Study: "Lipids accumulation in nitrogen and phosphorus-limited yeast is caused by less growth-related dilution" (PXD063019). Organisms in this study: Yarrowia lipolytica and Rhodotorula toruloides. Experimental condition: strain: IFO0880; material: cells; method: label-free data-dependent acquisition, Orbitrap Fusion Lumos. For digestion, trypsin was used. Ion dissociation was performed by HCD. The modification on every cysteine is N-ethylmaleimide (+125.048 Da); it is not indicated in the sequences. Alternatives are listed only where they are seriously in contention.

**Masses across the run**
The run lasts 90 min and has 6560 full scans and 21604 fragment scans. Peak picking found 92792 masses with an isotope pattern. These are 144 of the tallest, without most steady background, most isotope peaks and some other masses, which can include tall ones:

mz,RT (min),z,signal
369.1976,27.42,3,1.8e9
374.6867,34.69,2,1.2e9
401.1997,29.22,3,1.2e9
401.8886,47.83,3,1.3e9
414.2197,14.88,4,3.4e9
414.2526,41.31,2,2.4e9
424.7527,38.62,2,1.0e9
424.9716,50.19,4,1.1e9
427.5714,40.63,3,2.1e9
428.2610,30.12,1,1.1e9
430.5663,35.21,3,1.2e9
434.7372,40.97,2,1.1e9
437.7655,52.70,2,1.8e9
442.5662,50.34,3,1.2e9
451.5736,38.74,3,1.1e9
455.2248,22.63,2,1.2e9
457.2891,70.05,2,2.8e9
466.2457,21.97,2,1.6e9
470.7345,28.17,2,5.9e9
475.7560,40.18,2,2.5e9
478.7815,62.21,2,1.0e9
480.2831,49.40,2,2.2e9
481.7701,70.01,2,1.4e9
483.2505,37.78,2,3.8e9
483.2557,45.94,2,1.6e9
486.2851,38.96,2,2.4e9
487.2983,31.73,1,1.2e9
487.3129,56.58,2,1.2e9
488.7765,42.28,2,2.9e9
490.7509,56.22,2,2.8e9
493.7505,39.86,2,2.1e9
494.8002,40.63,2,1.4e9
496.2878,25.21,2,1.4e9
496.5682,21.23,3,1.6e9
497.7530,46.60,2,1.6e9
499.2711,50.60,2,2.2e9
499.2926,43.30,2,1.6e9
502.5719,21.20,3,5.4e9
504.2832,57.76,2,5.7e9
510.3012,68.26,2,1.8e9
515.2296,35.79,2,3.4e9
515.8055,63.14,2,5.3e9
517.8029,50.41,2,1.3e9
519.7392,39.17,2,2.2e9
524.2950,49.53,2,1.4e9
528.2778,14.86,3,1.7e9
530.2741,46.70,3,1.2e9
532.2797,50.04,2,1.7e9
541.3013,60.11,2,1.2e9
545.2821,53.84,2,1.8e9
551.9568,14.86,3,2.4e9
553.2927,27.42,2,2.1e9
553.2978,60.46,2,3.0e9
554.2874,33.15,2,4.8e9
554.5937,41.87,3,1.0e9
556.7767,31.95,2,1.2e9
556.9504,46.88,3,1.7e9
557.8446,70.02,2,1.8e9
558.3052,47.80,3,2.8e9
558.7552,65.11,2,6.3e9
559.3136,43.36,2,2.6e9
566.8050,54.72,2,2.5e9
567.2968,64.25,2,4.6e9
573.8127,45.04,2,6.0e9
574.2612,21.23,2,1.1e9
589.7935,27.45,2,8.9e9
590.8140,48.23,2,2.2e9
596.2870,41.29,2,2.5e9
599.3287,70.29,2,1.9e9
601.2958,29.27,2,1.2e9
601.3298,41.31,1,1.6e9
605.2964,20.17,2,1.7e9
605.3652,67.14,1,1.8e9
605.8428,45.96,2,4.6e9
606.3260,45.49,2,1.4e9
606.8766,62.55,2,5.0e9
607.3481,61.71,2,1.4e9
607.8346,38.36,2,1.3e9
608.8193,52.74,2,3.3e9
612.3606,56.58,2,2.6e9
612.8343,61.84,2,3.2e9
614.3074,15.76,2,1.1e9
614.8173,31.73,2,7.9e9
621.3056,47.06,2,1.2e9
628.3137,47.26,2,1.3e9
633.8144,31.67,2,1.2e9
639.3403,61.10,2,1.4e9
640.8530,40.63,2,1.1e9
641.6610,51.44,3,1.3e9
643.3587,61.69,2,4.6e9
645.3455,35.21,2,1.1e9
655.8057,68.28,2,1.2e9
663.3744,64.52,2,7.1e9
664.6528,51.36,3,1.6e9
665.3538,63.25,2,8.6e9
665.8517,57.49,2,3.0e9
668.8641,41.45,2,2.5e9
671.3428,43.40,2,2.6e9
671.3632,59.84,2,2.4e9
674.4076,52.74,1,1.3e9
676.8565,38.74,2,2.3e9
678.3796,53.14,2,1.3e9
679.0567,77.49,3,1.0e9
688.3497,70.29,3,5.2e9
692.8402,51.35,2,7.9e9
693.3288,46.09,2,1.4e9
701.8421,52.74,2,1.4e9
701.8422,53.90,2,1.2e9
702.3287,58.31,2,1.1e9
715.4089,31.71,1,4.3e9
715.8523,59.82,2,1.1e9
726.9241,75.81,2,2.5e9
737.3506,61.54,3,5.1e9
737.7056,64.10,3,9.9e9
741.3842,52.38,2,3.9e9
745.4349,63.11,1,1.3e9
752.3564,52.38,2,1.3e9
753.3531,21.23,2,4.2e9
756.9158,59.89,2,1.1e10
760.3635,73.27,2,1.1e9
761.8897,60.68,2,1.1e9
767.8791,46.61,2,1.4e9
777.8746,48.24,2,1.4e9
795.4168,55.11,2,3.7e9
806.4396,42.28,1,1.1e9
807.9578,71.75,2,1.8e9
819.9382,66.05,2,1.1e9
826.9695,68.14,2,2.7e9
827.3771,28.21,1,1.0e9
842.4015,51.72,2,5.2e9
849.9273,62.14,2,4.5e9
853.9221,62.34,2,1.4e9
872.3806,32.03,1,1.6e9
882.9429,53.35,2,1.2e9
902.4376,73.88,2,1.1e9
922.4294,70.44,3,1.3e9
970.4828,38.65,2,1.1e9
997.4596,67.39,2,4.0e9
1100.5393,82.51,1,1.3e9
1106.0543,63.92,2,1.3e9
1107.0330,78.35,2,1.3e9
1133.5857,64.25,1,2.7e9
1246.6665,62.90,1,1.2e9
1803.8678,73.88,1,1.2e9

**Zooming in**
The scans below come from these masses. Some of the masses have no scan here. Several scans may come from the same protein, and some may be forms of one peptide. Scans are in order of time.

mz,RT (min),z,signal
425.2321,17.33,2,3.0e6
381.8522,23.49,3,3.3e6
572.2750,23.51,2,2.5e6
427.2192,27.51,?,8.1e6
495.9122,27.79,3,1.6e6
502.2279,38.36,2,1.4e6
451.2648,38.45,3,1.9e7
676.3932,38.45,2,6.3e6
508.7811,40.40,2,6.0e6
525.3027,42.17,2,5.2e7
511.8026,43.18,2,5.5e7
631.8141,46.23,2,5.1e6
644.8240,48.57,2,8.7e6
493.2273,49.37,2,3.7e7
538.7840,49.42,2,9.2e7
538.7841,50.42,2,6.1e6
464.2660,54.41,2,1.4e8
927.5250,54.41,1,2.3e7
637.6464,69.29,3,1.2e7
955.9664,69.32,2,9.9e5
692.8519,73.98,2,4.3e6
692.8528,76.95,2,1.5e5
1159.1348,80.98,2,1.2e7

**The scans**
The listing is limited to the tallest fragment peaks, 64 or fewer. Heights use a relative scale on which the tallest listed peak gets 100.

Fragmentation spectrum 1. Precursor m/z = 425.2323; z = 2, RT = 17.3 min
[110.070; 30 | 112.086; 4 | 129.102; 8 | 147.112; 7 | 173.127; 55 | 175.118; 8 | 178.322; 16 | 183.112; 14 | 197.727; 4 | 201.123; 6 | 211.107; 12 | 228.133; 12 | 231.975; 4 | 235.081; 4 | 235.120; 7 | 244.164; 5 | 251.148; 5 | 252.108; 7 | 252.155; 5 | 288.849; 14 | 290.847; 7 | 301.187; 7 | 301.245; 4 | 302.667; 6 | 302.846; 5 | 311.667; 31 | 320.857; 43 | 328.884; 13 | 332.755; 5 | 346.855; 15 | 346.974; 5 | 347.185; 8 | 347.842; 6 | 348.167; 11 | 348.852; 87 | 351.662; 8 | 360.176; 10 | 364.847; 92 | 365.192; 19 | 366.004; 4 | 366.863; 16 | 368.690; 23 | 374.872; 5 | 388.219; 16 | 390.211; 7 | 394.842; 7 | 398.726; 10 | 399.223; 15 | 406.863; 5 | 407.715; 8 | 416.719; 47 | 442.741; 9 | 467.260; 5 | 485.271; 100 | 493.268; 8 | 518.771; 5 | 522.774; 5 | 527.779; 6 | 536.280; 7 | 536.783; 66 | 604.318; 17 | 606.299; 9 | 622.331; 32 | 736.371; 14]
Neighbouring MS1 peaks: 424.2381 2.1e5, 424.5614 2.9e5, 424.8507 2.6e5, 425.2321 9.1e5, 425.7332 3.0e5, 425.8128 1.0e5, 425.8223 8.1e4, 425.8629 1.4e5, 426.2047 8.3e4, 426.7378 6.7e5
Suggested sequence: LNHPSGPK [high]
Source protein: BY PROTMAP: gi|647394793|emb|CDR36027.1| RHTO0S01e12574g1_1 [Rhodosporidium toruloides] (FGENESH: predicted gene_2.345, A0A0K3C9X5)
Assigned peaks:
  147.11 y1
  244.16 y2
  301.19 y3
  388.22 y4
  485.27 y5
  622.33 y6
  311.67 y6^2
  736.37 y7
  368.69 y7^2
  228.13 b2
  365.19 b3
  606.30 b6
  129.10 y1-18
  467.26 y5-18
  604.32 y6-18
  302.67 y6-18^2
  360.18 y7-17^2
  211.11 b2-17
  347.19 b3-18
  348.17 b3-17
  416.72 precursor-17^2
  110.07 Imm-H

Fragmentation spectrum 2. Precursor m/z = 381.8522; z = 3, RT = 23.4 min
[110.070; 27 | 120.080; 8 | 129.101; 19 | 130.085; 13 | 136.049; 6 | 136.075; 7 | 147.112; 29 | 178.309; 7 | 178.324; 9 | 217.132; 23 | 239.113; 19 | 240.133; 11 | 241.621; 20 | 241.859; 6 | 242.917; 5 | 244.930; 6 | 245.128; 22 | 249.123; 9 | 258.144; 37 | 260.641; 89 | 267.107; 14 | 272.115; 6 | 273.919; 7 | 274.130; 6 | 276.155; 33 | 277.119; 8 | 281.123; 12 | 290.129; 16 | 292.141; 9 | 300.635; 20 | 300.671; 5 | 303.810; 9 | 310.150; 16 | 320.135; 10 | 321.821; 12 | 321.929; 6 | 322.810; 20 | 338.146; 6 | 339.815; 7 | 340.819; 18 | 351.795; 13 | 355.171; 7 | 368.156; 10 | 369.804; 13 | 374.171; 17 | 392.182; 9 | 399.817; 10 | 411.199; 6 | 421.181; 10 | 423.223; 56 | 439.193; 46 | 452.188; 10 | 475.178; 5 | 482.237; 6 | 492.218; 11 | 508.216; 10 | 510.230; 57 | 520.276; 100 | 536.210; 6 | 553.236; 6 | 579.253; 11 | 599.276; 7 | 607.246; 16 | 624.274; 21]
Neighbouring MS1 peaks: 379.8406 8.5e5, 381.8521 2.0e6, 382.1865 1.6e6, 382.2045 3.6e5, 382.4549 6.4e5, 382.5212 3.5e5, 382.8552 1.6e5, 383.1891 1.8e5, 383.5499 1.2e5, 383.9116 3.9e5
Suggested sequence: ATHEANPFEK [high]
Source protein: Alpha-1,4 glucan phosphorylase (FGENESH: predicted gene_5.446, A0A0K3CEU2)
Assigned peaks:
  147.11 y1
  276.16 y2
  423.22 y3
  520.28 y4
  260.64 y4^2
  310.15 b3
  439.19 b4
  510.23 b5
  624.27 b6
  129.10 y1-18
  130.09 y1-17
  258.14 y2-18
  292.14 b3-18
  421.18 b4-18
  492.22 b5-18
  607.25 b6-17
  411.20 a4
  482.24 a5
  217.13 internal-PF-28
  239.11 internal-TH
  245.13 internal-PF
  249.12 internal-FE-28
  267.11 internal-HE
  277.12 internal-FE
  320.14 internal-HEA-18
  338.15 internal-HEA
  368.16 internal-THE
  374.17 internal-PFE
  452.19 internal-HEAN
  110.07 Imm-H
  120.08 Imm-F

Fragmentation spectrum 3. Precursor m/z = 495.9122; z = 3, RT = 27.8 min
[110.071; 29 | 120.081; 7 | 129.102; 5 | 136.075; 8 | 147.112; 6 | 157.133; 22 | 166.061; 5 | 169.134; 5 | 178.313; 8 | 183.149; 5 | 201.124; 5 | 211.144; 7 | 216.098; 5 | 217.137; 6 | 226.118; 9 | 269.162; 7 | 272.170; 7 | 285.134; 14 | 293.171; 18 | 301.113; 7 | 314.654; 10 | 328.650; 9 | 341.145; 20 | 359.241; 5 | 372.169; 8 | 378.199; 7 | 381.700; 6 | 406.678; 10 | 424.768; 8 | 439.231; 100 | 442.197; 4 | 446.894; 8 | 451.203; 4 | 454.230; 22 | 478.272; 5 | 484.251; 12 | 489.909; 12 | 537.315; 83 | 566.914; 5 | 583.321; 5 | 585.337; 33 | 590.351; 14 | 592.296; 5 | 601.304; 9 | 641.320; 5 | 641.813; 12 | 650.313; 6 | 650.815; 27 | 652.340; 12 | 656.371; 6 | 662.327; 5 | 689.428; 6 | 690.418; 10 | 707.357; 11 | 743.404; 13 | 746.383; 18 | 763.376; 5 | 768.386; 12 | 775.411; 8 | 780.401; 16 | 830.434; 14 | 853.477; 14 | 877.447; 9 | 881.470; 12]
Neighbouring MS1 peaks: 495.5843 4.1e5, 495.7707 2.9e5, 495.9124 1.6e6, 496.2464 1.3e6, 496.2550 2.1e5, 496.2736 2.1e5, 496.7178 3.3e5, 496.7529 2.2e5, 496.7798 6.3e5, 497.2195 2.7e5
Suggested sequence: FHAYHSSAPELAR [high]
Source protein: Uncharacterized protein (FGENESH: predicted gene_6.253, A0A0K3CG27)
Assigned peaks:
  359.24 y3
  585.34 y5
  293.17 y5^2
  656.37 y6
  743.40 y7
  830.43 y8
  484.25 y9^2
  601.30 y11^2
  285.13 b2
  328.65 b5^2
  372.17 b6^2
  451.20 b8^2
  592.30 y11-18^2
  406.68 b7-18^2
  442.20 b8-18^2
  489.91 precursor-18^3
  110.07 Imm-H
  120.08 Imm-F
  136.08 Imm-Y

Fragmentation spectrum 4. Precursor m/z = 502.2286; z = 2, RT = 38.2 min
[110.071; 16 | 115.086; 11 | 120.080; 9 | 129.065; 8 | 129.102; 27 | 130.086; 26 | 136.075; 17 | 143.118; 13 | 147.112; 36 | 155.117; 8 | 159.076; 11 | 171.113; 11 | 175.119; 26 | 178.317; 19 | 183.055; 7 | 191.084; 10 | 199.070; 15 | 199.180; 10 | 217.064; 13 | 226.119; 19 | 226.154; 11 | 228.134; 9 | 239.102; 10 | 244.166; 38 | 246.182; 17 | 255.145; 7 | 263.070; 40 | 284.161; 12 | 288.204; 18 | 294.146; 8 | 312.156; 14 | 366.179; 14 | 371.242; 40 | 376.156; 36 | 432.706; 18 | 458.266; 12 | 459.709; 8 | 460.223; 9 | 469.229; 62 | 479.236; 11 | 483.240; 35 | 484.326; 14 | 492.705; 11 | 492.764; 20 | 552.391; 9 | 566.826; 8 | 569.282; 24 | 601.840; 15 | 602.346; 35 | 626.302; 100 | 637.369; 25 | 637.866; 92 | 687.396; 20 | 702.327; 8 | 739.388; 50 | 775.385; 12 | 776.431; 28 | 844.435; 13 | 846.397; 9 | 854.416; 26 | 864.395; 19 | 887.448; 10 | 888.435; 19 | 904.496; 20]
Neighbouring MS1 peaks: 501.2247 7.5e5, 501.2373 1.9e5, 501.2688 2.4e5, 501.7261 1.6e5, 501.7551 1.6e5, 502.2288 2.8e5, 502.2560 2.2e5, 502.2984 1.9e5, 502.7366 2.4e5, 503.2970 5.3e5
Suggested sequence: M[Oxidation]DLGPCPK as its M+2 isotope [high]
Source protein: RHTO0S07e08042g1_1 (RHTO0S_07e08042g, A0A061B616)
Assigned peaks:
  147.11 y1
  244.17 y2
  569.28 y4
  626.30 y5
  739.39 y6
  854.42 y7
  263.07 b2
  376.16 b3
  129.10 y1-18
  130.09 y1-17
  312.16 b3-64
  469.23 precursor-64^2
  492.71 precursor-17^2

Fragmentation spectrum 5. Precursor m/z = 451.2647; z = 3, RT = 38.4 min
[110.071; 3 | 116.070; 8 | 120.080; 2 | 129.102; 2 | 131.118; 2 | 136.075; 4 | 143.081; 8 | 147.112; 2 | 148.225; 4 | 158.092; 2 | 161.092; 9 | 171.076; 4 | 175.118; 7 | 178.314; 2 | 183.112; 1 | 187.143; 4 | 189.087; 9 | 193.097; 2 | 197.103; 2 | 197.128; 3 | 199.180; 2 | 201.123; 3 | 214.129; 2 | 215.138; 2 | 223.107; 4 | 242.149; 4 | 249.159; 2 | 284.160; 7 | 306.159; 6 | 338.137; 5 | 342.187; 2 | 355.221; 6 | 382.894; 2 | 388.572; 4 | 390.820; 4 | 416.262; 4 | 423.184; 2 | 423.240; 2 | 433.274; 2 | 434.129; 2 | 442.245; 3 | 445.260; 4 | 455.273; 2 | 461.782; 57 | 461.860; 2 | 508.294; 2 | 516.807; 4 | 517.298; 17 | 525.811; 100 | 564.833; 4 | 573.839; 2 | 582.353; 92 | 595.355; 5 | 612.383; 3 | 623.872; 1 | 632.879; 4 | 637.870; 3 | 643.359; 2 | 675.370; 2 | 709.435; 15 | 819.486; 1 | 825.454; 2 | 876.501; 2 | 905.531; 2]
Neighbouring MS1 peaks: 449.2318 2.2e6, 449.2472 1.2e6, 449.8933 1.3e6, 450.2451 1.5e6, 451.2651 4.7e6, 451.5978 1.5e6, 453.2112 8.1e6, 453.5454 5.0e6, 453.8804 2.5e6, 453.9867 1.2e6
Suggested sequence: STLQGRPPVALGR [high]
Source protein: FGENESH: predicted gene_15.120 protein (FGENESH: predicted gene_15.120, A0A0K3CPS0)
Assigned peaks:
  175.12 y1
  416.26 y4
  612.38 y6
  709.44 y7
  355.22 y7^2
  433.27 y8^2
  461.78 y9^2
  525.81 y10^2
  582.35 y11^2
  388.57 y11^3
  632.88 y12^2
  189.09 b2
  158.09 y1-17
  214.13 y2-18
  595.36 y6-17
  905.53 y9-17
  517.30 y10-17^2
  573.84 y11-17^2
  623.87 y12-18^2
  171.08 b2-18
  284.16 b3-18
  161.09 a2
  445.26 precursor-18^3
  187.14 internal-TL-28
  197.13 internal-PV
  215.14 internal-TL
  242.15 internal-LQ
  342.19 internal-QGR
  455.27 internal-LQGR

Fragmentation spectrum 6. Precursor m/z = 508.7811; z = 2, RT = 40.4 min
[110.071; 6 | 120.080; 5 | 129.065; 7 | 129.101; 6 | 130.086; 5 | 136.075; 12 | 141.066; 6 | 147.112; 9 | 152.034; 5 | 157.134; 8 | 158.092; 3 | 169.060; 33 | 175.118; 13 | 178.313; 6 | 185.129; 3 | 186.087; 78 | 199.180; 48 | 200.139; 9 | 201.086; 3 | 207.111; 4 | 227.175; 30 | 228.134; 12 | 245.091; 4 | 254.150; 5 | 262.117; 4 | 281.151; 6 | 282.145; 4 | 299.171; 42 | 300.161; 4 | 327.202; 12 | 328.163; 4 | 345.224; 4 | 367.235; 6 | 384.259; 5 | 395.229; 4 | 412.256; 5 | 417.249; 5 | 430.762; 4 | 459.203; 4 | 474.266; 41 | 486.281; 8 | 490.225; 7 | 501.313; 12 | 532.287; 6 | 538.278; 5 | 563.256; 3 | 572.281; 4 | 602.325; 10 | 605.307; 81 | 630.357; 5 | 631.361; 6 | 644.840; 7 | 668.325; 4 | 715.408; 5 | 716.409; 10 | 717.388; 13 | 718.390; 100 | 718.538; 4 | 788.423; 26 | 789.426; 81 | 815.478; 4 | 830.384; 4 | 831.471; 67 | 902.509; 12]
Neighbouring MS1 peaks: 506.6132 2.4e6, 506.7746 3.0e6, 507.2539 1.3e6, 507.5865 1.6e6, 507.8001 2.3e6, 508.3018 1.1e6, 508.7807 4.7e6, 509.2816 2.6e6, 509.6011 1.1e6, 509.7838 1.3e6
Suggested sequence: GQLLMGGNVK [high]
Source protein: WD-repeat protein mip1 (FGENESH: predicted gene_5.459, A0A0K3CDQ7)
Assigned peaks:
  147.11 y1
  417.25 y4
  474.27 y5
  605.31 y6
  718.39 y7
  831.47 y8
  186.09 b2
  299.17 b3
  412.26 b4
  129.10 y1-18
  130.09 y1-17
  169.06 b2-17
  282.15 b3-17
  395.23 b4-17
  158.09 a2
  384.26 a4
  199.18 internal-LL-28
  227.18 internal-LL
  328.16 internal-GGNV

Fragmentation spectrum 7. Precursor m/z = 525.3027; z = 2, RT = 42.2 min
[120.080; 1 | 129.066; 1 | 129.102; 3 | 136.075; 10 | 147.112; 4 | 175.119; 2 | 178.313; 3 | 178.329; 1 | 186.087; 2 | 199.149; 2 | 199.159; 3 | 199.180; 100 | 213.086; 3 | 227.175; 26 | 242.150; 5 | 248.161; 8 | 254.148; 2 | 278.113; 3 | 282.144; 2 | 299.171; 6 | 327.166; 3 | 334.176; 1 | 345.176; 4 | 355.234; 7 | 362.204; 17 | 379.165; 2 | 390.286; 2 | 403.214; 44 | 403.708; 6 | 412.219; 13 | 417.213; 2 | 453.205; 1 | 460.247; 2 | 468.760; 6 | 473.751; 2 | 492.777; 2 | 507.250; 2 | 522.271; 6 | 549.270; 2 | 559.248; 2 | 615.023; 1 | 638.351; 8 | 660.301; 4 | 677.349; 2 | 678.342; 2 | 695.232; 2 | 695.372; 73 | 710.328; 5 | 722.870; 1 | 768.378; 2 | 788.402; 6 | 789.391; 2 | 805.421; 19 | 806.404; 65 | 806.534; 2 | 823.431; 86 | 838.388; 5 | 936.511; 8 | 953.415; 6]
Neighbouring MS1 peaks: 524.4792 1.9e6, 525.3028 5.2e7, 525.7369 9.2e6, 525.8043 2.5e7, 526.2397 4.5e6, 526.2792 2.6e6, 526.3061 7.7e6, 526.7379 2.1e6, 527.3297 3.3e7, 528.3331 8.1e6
Suggested sequence: LIQGLYNTK [high]
Source protein: BY PROTMAP: gi|647394793|emb|CDR36027.1| RHTO0S01e12574g1_1 [Rhodosporidium toruloides] (FGENESH: predicted gene_2.345, A0A0K3C9X5)
Assigned peaks:
  147.11 y1
  248.16 y2
  362.20 y3
  638.35 y5
  695.37 y6
  823.43 y7
  412.22 y7^2
  936.51 y8
  468.76 y8^2
  227.18 b2
  355.23 b3
  129.10 y1-18
  345.18 y3-17
  678.34 y6-17
  805.42 y7-18
  806.40 y7-17
  403.21 y7-18^2
  403.71 y7-17^2
  460.25 y8-17^2
  199.18 a2
  186.09 internal-QG
  242.15 internal-IQ
  278.11 internal-YN
  299.17 internal-IQG
  334.18 internal-GLY
  136.08 Imm-Y

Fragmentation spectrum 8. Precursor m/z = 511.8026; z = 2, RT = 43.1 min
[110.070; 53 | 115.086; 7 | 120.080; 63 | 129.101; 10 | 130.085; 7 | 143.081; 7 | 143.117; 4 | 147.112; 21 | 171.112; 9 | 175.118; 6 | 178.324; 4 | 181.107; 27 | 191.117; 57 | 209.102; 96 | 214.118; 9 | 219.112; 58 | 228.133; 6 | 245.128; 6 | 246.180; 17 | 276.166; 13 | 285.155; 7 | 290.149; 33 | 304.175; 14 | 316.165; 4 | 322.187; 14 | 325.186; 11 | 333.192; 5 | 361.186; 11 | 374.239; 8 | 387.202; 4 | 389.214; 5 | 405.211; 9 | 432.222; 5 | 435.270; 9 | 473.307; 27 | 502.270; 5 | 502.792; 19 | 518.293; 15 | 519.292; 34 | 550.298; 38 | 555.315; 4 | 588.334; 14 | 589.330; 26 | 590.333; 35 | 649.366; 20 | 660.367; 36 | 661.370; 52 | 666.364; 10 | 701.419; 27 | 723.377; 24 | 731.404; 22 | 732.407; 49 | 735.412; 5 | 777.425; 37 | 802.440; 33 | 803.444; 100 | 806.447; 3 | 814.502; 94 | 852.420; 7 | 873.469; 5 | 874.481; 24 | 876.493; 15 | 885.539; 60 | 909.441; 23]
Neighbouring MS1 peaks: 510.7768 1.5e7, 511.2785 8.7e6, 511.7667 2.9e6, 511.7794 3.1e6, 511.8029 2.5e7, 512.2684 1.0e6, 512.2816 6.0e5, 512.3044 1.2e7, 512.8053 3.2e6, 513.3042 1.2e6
Suggested sequence: HALIDVQVK [high]
Source protein: Alpha-1,4 glucan phosphorylase (FGENESH: predicted gene_5.446, A0A0K3CEU2)
Assigned peaks:
  147.11 y1
  246.18 y2
  374.24 y3
  473.31 y4
  588.33 y5
  701.42 y6
  814.50 y7
  885.54 y8
  209.10 b2
  322.19 b3
  435.27 b4
  550.30 b5
  649.37 b6
  325.19 b6^2
  777.43 b7
  389.21 b7^2
  876.49 b8
  129.10 y1-18
  130.09 y1-17
  304.18 b3-18
  181.11 a2
  502.79 precursor-18^2
  228.13 internal-VQ
  110.07 Imm-H
Another precursor seems to contribute: FAAAAALETR (2+, m/z 510.78): y1 175.12, b2 219.11, y2 276.17, b3 290.15, b4 361.19, y3 405.21, b5 432.22, y4 518.29, y5 589.33, y6 660.37, y7 731.40, y8 802.44

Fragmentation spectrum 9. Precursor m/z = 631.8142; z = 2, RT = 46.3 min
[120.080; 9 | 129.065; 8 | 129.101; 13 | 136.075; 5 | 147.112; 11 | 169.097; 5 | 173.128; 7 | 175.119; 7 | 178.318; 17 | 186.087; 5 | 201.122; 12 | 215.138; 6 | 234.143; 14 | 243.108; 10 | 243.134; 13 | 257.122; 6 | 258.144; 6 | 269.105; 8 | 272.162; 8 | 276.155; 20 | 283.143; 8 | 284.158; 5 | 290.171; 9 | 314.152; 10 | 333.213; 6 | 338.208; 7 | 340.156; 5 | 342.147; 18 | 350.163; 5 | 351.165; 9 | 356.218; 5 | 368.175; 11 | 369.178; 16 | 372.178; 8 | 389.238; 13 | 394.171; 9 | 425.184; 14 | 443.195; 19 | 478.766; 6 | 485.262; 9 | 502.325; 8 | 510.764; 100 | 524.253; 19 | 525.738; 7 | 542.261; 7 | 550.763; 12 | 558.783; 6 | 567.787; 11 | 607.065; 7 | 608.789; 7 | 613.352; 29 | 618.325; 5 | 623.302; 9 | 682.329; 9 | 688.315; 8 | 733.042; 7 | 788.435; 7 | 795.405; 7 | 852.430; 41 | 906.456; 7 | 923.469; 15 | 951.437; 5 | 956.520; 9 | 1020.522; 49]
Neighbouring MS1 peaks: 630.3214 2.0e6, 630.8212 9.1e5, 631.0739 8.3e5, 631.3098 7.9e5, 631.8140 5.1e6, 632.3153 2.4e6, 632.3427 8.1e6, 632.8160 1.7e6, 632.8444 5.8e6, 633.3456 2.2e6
Suggested sequence: GANPAGLM[Oxidation]AMVSK [low] / GANPAGLMAM[Oxidation]VSK [low]
The doubt is over which residue is modified.
Source protein: BY PROTMAP: gi|472588598|gb|EMS26070.1| thioredoxin family protein [Rhodosporidium toruloides NP11] gi|647396387|emb|CDR38528.1| RHTO0S03e10506g1_1 [Rhodosporidium toruloides] (FGENESH: predicted gene_1.435, A0A0K3C4L5)
Assigned peaks (best match):
  147.11 y1
  234.14 y2
  333.21 y3
  682.33 y6
  795.41 y7
  852.43 y8
  923.47 y9
  1020.52 y10
  510.76 y10^2
  567.79 y11^2
  129.07 b2
  243.11 b3
  340.16 b4
  129.10 y1-18
  618.33 y6-64
  788.44 y8-64
  906.46 y9-17
  956.52 y10-64
  478.77 y10-64^2
  558.78 y11-18^2
  394.17 b5-17
  623.30 precursor-17^2
  169.10 internal-PA
  186.09 internal-AN

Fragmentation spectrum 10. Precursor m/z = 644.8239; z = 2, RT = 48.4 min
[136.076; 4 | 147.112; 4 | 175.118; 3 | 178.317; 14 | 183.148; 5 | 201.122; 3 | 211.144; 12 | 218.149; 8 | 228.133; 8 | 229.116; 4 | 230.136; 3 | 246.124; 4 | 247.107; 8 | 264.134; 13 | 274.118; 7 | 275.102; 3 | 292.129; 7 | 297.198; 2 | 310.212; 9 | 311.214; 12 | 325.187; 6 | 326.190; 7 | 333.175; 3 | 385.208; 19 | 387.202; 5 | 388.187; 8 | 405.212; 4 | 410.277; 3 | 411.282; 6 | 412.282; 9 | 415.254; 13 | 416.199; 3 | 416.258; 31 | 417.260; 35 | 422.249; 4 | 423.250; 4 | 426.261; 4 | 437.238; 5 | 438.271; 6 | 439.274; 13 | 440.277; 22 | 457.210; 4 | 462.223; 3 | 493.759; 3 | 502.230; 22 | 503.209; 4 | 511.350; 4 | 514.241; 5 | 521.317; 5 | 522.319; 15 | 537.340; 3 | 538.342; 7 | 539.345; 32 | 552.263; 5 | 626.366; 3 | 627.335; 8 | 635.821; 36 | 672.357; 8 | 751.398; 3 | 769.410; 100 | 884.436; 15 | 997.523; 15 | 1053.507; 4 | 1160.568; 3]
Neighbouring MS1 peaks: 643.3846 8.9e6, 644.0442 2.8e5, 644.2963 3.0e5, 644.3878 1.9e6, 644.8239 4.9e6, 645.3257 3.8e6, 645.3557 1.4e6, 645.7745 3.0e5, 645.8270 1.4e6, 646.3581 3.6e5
Suggested sequence: QYLDPPIEDAK [high]
Source protein: WD-repeat protein mip1 (FGENESH: predicted gene_5.459, A0A0K3CDQ7)
Assigned peaks:
  147.11 y1
  218.15 y2
  333.18 y3
  462.22 y4
  672.36 y6
  769.41 y7
  385.21 y7^2
  884.44 y8
  997.52 y9
  1160.57 y10
  292.13 b2
  405.21 b3
  201.12 y2-17
  751.40 y7-18
  274.12 b2-18
  275.10 b2-17
  387.20 b3-18
  388.19 b3-17
  502.23 b4-18
  503.21 b4-17
  264.13 a2
  635.82 precursor-18^2
  183.15 internal-PI-28
  211.14 internal-PI
  229.12 internal-LD
  437.24 internal-PPIE
  552.26 internal-PPIED
  136.08 Imm-Y

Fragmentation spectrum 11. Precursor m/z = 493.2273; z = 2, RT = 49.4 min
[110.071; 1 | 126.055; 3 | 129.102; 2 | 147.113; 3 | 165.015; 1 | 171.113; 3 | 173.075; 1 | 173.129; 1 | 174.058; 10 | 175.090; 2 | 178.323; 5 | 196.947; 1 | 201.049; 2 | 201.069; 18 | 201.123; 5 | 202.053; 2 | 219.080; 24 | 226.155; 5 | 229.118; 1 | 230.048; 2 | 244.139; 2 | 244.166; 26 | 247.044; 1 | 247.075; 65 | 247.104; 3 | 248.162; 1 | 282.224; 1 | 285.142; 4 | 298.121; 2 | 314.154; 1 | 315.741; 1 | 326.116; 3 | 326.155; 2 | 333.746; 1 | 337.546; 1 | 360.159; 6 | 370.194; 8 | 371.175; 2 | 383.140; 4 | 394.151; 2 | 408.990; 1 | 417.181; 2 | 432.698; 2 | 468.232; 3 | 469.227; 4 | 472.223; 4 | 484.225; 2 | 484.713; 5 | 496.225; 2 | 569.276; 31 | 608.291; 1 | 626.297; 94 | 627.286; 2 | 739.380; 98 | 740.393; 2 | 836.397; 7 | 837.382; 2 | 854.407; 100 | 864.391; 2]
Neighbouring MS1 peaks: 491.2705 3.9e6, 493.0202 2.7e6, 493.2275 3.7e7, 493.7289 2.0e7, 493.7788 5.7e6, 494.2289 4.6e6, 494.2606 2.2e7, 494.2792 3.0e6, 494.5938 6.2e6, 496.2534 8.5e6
Suggested sequence: MDLGPCPK [high]
Source protein: RHTO0S07e08042g1_1 (RHTO0S_07e08042g, A0A061B616)
Assigned peaks:
  147.11 y1
  244.17 y2
  472.22 y3
  569.28 y4
  285.14 y4^2
  626.30 y5
  739.38 y6
  370.19 y6^2
  854.41 y7
  247.08 b2
  360.16 b3
  417.18 b4
  129.10 y1-18
  226.16 y2-18
  836.40 y7-18
  837.38 y7-17
  496.23 b5-18
  219.08 a2
  484.23 precursor-18^2
  484.71 precursor-17^2
  171.11 internal-LG
  201.12 internal-DL-28
  229.12 internal-DL
  298.12 internal-PC-28
  326.12 internal-PC
  383.14 internal-GPC

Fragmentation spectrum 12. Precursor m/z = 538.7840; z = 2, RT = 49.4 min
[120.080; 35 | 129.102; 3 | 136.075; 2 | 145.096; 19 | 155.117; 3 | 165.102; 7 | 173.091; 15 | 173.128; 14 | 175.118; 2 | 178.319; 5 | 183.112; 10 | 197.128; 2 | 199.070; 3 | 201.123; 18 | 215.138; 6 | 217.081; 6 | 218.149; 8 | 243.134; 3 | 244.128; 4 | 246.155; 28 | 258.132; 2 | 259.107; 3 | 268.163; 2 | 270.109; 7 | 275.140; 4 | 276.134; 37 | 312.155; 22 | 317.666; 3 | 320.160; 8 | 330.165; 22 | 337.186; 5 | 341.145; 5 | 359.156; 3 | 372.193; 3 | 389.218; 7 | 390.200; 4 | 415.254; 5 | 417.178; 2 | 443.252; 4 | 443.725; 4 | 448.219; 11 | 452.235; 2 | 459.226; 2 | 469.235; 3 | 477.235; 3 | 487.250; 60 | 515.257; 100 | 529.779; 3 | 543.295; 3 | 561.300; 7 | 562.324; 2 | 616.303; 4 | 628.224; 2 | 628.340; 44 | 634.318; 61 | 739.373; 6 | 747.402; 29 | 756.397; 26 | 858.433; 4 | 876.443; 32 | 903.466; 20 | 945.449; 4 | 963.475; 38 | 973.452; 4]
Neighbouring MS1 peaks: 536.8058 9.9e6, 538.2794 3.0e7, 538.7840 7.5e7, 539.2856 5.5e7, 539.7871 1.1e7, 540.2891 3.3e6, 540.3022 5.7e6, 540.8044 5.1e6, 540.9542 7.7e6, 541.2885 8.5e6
Suggested sequence: LSEIFPGDAK [high]
Source protein: Alpha-1,4 glucan phosphorylase (FGENESH: predicted gene_5.446, A0A0K3CEU2)
Assigned peaks:
  218.15 y2
  390.20 y4
  487.25 y5
  244.13 y5^2
  634.32 y6
  317.67 y6^2
  747.40 y7
  876.44 y8
  963.48 y9
  201.12 b2
  330.17 b3
  443.25 b4
  129.10 y1-18
  469.24 y5-18
  616.30 y6-18
  858.43 y8-18
  183.11 b2-18
  312.16 b3-18
  173.13 a2
  415.25 a4
  529.78 precursor-18^2
  199.07 internal-SE-18
  215.14 internal-EI-28
  217.08 internal-SE
  243.13 internal-EI
  270.11 internal-PGD
  341.15 internal-PGDA
  417.18 internal-FPGD
  477.24 internal-SEIF
  120.08 Imm-F

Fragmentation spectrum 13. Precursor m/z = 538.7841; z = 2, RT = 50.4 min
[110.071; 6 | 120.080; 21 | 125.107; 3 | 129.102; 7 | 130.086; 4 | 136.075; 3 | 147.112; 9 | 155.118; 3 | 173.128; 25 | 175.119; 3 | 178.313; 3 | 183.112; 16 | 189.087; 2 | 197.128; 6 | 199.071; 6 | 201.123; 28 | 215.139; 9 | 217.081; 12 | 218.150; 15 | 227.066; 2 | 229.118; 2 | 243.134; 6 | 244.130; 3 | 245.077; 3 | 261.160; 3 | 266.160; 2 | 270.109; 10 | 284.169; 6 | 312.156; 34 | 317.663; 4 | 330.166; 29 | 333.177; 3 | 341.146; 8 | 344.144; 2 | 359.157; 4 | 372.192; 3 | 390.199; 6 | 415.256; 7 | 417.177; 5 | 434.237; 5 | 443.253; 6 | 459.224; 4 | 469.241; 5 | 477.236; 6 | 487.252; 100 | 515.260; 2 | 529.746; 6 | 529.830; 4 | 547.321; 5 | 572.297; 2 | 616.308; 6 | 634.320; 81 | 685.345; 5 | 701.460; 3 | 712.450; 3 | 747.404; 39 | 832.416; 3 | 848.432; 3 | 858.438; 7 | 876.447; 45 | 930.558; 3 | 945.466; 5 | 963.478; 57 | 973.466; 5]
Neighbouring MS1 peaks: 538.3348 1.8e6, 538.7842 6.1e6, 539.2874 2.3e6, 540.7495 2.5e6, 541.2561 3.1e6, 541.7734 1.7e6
Same precursor as scan 12. The peaks in common include that scan's y4, y5, y5^2, y6, y6^2, y7, y8 and y9.
Suggested sequence: LSEIFPGDAK [high]
Source protein: Alpha-1,4 glucan phosphorylase (FGENESH: predicted gene_5.446, A0A0K3CEU2)
Assigned peaks:
  147.11 y1
  218.15 y2
  333.18 y3
  390.20 y4
  487.25 y5
  244.13 y5^2
  634.32 y6
  317.66 y6^2
  747.40 y7
  876.45 y8
  963.48 y9
  201.12 b2
  330.17 b3
  443.25 b4
  129.10 y1-18
  130.09 y1-17
  372.19 y4-18
  469.24 y5-18
  616.31 y6-18
  858.44 y8-18
  945.47 y9-18
  183.11 b2-18
  312.16 b3-18
  173.13 a2
  415.26 a4
  189.09 internal-SE-28
  199.07 internal-SE-18
  215.14 internal-EI-28
  217.08 internal-SE
  243.13 internal-EI
  261.16 internal-IF
  270.11 internal-PGD
  341.15 internal-PGDA
  417.18 internal-FPGD
  477.24 internal-SEIF
  120.08 Imm-F

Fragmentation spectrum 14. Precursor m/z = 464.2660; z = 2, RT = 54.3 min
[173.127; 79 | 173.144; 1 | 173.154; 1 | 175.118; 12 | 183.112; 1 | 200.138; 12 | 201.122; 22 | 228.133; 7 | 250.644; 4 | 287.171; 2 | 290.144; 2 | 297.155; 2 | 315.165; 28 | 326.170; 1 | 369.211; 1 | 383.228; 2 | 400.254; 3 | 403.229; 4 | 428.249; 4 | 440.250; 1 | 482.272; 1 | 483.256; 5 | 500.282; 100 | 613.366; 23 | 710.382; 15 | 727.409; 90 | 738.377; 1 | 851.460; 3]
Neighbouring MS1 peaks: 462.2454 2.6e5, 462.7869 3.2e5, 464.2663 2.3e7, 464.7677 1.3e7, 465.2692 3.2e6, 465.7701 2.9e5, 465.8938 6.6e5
Suggested sequence: SLNLPLDR [high]
Source protein: Tyrosine--tRNA ligase (FGENESH: predicted gene_9.331, A0A0K3CHC7)
Assigned peaks:
  175.12 y1
  290.14 y2
  403.23 y3
  500.28 y4
  250.64 y4^2
  613.37 y5
  727.41 y6
  201.12 b2
  315.17 b3
  428.25 b4
  482.27 y4-18
  483.26 y4-17
  710.38 y6-17
  183.11 b2-18
  297.16 b3-18
  173.13 a2
  287.17 a3
  400.25 a4
  200.14 internal-LN-28
  228.13 internal-LN
  326.17 internal-PLD

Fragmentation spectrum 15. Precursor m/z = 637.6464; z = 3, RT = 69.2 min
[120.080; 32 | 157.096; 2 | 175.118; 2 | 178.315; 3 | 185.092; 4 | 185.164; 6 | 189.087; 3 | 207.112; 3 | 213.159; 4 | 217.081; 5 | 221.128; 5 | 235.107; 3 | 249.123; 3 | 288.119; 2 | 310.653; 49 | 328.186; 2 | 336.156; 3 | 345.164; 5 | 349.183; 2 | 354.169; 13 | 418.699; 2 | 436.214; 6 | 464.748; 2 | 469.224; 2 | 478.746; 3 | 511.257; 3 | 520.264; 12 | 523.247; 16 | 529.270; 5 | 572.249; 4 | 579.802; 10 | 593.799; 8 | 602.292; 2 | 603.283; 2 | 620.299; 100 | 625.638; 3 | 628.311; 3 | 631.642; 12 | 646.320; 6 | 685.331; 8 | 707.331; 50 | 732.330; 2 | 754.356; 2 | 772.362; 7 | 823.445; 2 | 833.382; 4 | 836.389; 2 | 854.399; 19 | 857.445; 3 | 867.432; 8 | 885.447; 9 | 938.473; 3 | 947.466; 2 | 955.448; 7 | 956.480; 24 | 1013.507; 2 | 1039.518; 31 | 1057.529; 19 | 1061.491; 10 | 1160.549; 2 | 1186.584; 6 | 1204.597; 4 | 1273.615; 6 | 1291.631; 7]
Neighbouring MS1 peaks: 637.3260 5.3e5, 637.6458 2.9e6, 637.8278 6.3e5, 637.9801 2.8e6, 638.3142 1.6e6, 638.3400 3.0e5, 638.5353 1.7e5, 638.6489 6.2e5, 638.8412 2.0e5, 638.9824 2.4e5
Suggested sequence: SEAFHLSLATFSPSSSSR [high]
Source protein: FGENESH: predicted gene_15.120 protein (FGENESH: predicted gene_15.120, A0A0K3CPS0)
Assigned peaks:
  175.12 y1
  349.18 y3
  436.21 y4
  523.25 y5
  620.30 y6
  310.65 y6^2
  707.33 y7
  354.17 y7^2
  854.40 y8
  955.45 y9
  217.08 b2
  288.12 b3
  572.25 b5
  685.33 b6
  772.36 b7
  885.45 b8
  956.48 b9
  478.75 b9^2
  1057.53 b10
  529.27 b10^2
  1204.60 b11
  1291.63 b12
  646.32 b12^2
  602.29 y6-18
  345.16 y7-18^2
  836.39 y8-18
  418.70 y8-18^2
  469.22 y9-18^2
  754.36 b7-18
  867.43 b8-18
  938.47 b9-18
  1039.52 b10-18
  520.26 b10-18^2
  1186.58 b11-18
  593.80 b11-18^2
  1273.62 b12-18
  189.09 a2
  857.45 a8
  631.64 precursor-18^3
  157.10 internal-SP-28
  185.09 internal-SP
  207.11 internal-FS-28
  221.13 internal-TF-28
  235.11 internal-FS
  249.12 internal-TF
  336.16 internal-TFS
  120.08 Imm-F

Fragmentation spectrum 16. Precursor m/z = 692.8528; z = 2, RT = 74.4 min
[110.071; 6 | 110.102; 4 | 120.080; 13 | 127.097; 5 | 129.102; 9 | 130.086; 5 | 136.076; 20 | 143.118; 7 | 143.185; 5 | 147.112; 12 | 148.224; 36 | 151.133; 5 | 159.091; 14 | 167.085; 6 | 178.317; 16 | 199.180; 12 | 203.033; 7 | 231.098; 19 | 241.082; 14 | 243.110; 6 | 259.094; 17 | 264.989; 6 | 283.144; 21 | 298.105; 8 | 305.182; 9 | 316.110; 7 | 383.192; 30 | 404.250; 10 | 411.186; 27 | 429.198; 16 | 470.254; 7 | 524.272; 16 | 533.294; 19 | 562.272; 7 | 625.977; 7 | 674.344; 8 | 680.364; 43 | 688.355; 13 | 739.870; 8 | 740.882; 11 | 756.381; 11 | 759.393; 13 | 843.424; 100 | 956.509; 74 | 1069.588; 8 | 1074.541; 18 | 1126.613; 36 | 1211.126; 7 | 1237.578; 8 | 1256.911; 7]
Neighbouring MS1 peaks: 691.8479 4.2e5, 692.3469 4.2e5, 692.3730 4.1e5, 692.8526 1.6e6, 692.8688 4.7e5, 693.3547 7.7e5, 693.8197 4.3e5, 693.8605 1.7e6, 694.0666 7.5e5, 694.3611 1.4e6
Suggested sequence: EEGLLYFEVSAK [high]
Source protein: GTP-binding protein RAB5 (FGENESH: predicted gene_13.270, A0A0K3CLP3)
Assigned peaks:
  147.11 y1
  305.18 y3
  404.25 y4
  533.29 y5
  680.36 y6
  843.42 y7
  956.51 y8
  1069.59 y9
  1126.61 y10
  259.09 b2
  316.11 b3
  429.20 b4
  129.10 y1-18
  130.09 y1-17
  241.08 b2-18
  298.11 b3-18
  411.19 b4-18
  524.27 b5-18
  231.10 a2
  120.08 Imm-F
  136.08 Imm-Y

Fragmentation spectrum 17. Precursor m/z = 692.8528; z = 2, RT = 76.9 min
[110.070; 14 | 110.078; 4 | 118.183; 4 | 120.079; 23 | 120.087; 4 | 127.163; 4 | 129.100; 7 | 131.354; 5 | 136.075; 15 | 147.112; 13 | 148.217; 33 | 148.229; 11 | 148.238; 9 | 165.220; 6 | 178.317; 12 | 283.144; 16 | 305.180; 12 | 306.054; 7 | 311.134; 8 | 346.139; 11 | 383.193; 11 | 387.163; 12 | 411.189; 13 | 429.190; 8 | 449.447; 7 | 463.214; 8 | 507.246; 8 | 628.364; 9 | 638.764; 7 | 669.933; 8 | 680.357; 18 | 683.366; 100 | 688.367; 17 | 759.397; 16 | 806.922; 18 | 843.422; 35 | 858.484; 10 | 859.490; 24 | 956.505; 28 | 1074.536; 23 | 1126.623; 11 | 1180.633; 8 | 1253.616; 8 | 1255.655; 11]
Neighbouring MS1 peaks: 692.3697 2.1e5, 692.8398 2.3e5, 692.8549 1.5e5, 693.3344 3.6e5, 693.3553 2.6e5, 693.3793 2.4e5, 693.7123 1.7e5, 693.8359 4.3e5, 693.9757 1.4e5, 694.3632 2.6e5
The same precursor as scan 16, but 3 min later. Recurring here: that scan's b4, y1, y3, y6, y7 and y8.
Suggested sequence: EEGLLYFEVSAK [high]
Source protein: GTP-binding protein RAB5 (FGENESH: predicted gene_13.270, A0A0K3CLP3)
Assigned peaks:
  147.11 y1
  305.18 y3
  680.36 y6
  843.42 y7
  956.51 y8
  1255.66 y11
  429.19 b4
  129.10 y1-18
  411.19 b4-18
  463.21 internal-FEVS
  120.08 Imm-F
  136.08 Imm-Y

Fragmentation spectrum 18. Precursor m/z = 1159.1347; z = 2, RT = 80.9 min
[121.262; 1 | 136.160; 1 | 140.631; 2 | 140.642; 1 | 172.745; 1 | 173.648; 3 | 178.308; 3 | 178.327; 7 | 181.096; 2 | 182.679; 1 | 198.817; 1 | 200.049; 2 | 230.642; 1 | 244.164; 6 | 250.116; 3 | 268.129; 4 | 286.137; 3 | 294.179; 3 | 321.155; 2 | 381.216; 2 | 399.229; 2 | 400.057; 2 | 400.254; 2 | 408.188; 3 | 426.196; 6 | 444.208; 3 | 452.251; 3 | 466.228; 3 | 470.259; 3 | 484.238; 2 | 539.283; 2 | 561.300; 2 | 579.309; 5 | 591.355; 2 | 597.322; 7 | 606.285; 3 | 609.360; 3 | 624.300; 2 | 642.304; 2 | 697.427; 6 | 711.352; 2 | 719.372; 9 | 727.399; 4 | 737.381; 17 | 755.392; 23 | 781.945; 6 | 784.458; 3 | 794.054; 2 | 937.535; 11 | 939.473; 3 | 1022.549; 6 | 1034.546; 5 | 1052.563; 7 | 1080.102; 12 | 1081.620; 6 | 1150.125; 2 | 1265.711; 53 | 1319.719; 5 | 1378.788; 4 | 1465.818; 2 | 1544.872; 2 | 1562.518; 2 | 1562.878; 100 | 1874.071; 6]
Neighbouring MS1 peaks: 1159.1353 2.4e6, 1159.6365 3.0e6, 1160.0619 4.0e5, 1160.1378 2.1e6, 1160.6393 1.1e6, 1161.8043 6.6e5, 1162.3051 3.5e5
Suggested sequence: SAPTSPTIPSIPSPSLSPSLGVPK [high]
Source protein: BY PROTMAP: gi|647394793|emb|CDR36027.1| RHTO0S01e12574g1_1 [Rhodosporidium toruloides] (FGENESH: predicted gene_2.345, A0A0K3C9X5)
Assigned peaks:
  244.16 y2
  400.25 y4
  697.43 y7
  784.46 y8
  1081.62 y11
  1265.71 y13
  1378.79 y14
  1465.82 y15
  1562.88 y16
  781.95 y16^2
  1874.07 y19
  937.54 y19^2
  1080.10 y22^2
  444.21 b5
  642.30 b7
  755.39 b8
  939.47 b10
  1052.56 b11
  1544.87 y16-18
  426.20 b5-18
  624.30 b7-18
  737.38 b8-18
  1034.55 b11-18
  727.40 a8
  1150.13 precursor-18^2
  268.13 internal-PTS-18
  286.14 internal-PTS
  484.24 internal-PTSPT
  579.31 internal-PSIPSP
  597.32 internal-PTSPTI
  609.36 internal-PTIPSI

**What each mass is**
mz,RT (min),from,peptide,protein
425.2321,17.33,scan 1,LNHPSGPK,BY PROTMAP: gi|647394793|emb|CDR36027.1| RHTO0S01e12574g1_1 [Rhodosporidium toruloides] (A0A0K3C9X5)
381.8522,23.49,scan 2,ATHEANPFEK,"Alpha-1,4 glucan phosphorylase (A0A0K3CEU2)"
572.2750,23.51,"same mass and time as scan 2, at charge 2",ATHEANPFEK,"Alpha-1,4 glucan phosphorylase (A0A0K3CEU2)"
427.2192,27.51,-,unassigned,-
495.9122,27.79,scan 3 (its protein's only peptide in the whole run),FHAYHSSAPELAR,Uncharacterized protein (A0A0K3CG27) (rests on one peptide)
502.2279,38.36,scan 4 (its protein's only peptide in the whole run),M[Oxidation]DLGPCPK as its M+2 isotope,RHTO0S07e08042g1_1 (A0A061B616) (rests on one peptide)
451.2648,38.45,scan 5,STLQGRPPVALGR,FGENESH: predicted gene_15.120 protein (A0A0K3CPS0)
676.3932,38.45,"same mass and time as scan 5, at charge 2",STLQGRPPVALGR,FGENESH: predicted gene_15.120 protein (A0A0K3CPS0)
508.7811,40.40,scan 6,GQLLMGGNVK,WD-repeat protein mip1 (A0A0K3CDQ7)
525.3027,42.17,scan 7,LIQGLYNTK,BY PROTMAP: gi|647394793|emb|CDR36027.1| RHTO0S01e12574g1_1 [Rhodosporidium toruloides] (A0A0K3C9X5)
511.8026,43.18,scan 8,HALIDVQVK,"Alpha-1,4 glucan phosphorylase (A0A0K3CEU2)"
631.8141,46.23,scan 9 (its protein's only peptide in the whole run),GANPAGLM[Oxidation]AMVSK (site uncertain),BY PROTMAP: gi|472588598|gb|EMS26070.1| thioredoxin family protein [Rhodosporidium toruloides NP11] gi|647396387|emb|CDR38528.1| RHTO0S03e10506g1_1 [Rhodosporidium toruloides] (A0A0K3C4L5) (rests on one peptide)
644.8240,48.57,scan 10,QYLDPPIEDAK,WD-repeat protein mip1 (A0A0K3CDQ7)
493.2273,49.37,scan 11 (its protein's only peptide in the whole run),MDLGPCPK,RHTO0S07e08042g1_1 (A0A061B616) (rests on one peptide)
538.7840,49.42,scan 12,LSEIFPGDAK,"Alpha-1,4 glucan phosphorylase (A0A0K3CEU2)"
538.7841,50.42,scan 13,LSEIFPGDAK,"Alpha-1,4 glucan phosphorylase (A0A0K3CEU2)"
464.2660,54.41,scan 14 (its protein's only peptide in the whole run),SLNLPLDR,Tyrosine--tRNA ligase (A0A0K3CHC7) (rests on one peptide)
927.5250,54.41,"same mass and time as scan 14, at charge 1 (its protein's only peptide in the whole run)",SLNLPLDR,Tyrosine--tRNA ligase (A0A0K3CHC7) (rests on one peptide)
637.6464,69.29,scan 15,SEAFHLSLATFSPSSSSR,FGENESH: predicted gene_15.120 protein (A0A0K3CPS0)
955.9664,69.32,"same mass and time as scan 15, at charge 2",SEAFHLSLATFSPSSSSR,FGENESH: predicted gene_15.120 protein (A0A0K3CPS0)
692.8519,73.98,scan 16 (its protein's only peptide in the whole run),EEGLLYFEVSAK,GTP-binding protein RAB5 (A0A0K3CLP3) (rests on one peptide)
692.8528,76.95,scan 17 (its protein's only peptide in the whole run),EEGLLYFEVSAK,GTP-binding protein RAB5 (A0A0K3CLP3) (rests on one peptide)
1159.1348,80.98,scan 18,SAPTSPTIPSIPSPSLSPSLGVPK,BY PROTMAP: gi|647394793|emb|CDR36027.1| RHTO0S01e12574g1_1 [Rhodosporidium toruloides] (A0A0K3C9X5)

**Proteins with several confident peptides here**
- Scans 1, 7 and 18: 3 peptides of BY PROTMAP: gi|647394793|emb|CDR36027.1| RHTO0S01e12574g1_1 [Rhodosporidium toruloides] (FGENESH: predicted gene_2.345, A0A0K3C9X5). These scans cover residues 279-302, 1178-1185 and 1281-1289 of its 1321 residues.
- Scans 2, 8, 12 and 13: 3 peptides of Alpha-1,4 glucan phosphorylase (FGENESH: predicted gene_5.446, A0A0K3CEU2). These scans cover residues 338-347, 372-381 and 932-940 of its 1205 residues.
- Scans 5 and 15: 2 peptides of FGENESH: predicted gene_15.120 protein (FGENESH: predicted gene_15.120, A0A0K3CPS0). These scans cover residues 450-467 and 473-485 of its 796 residues.
- Scans 6 and 10: 2 peptides of WD-repeat protein mip1 (FGENESH: predicted gene_5.459, A0A0K3CDQ7). These scans cover residues 181-191 and 1278-1287 of its 1509 residues.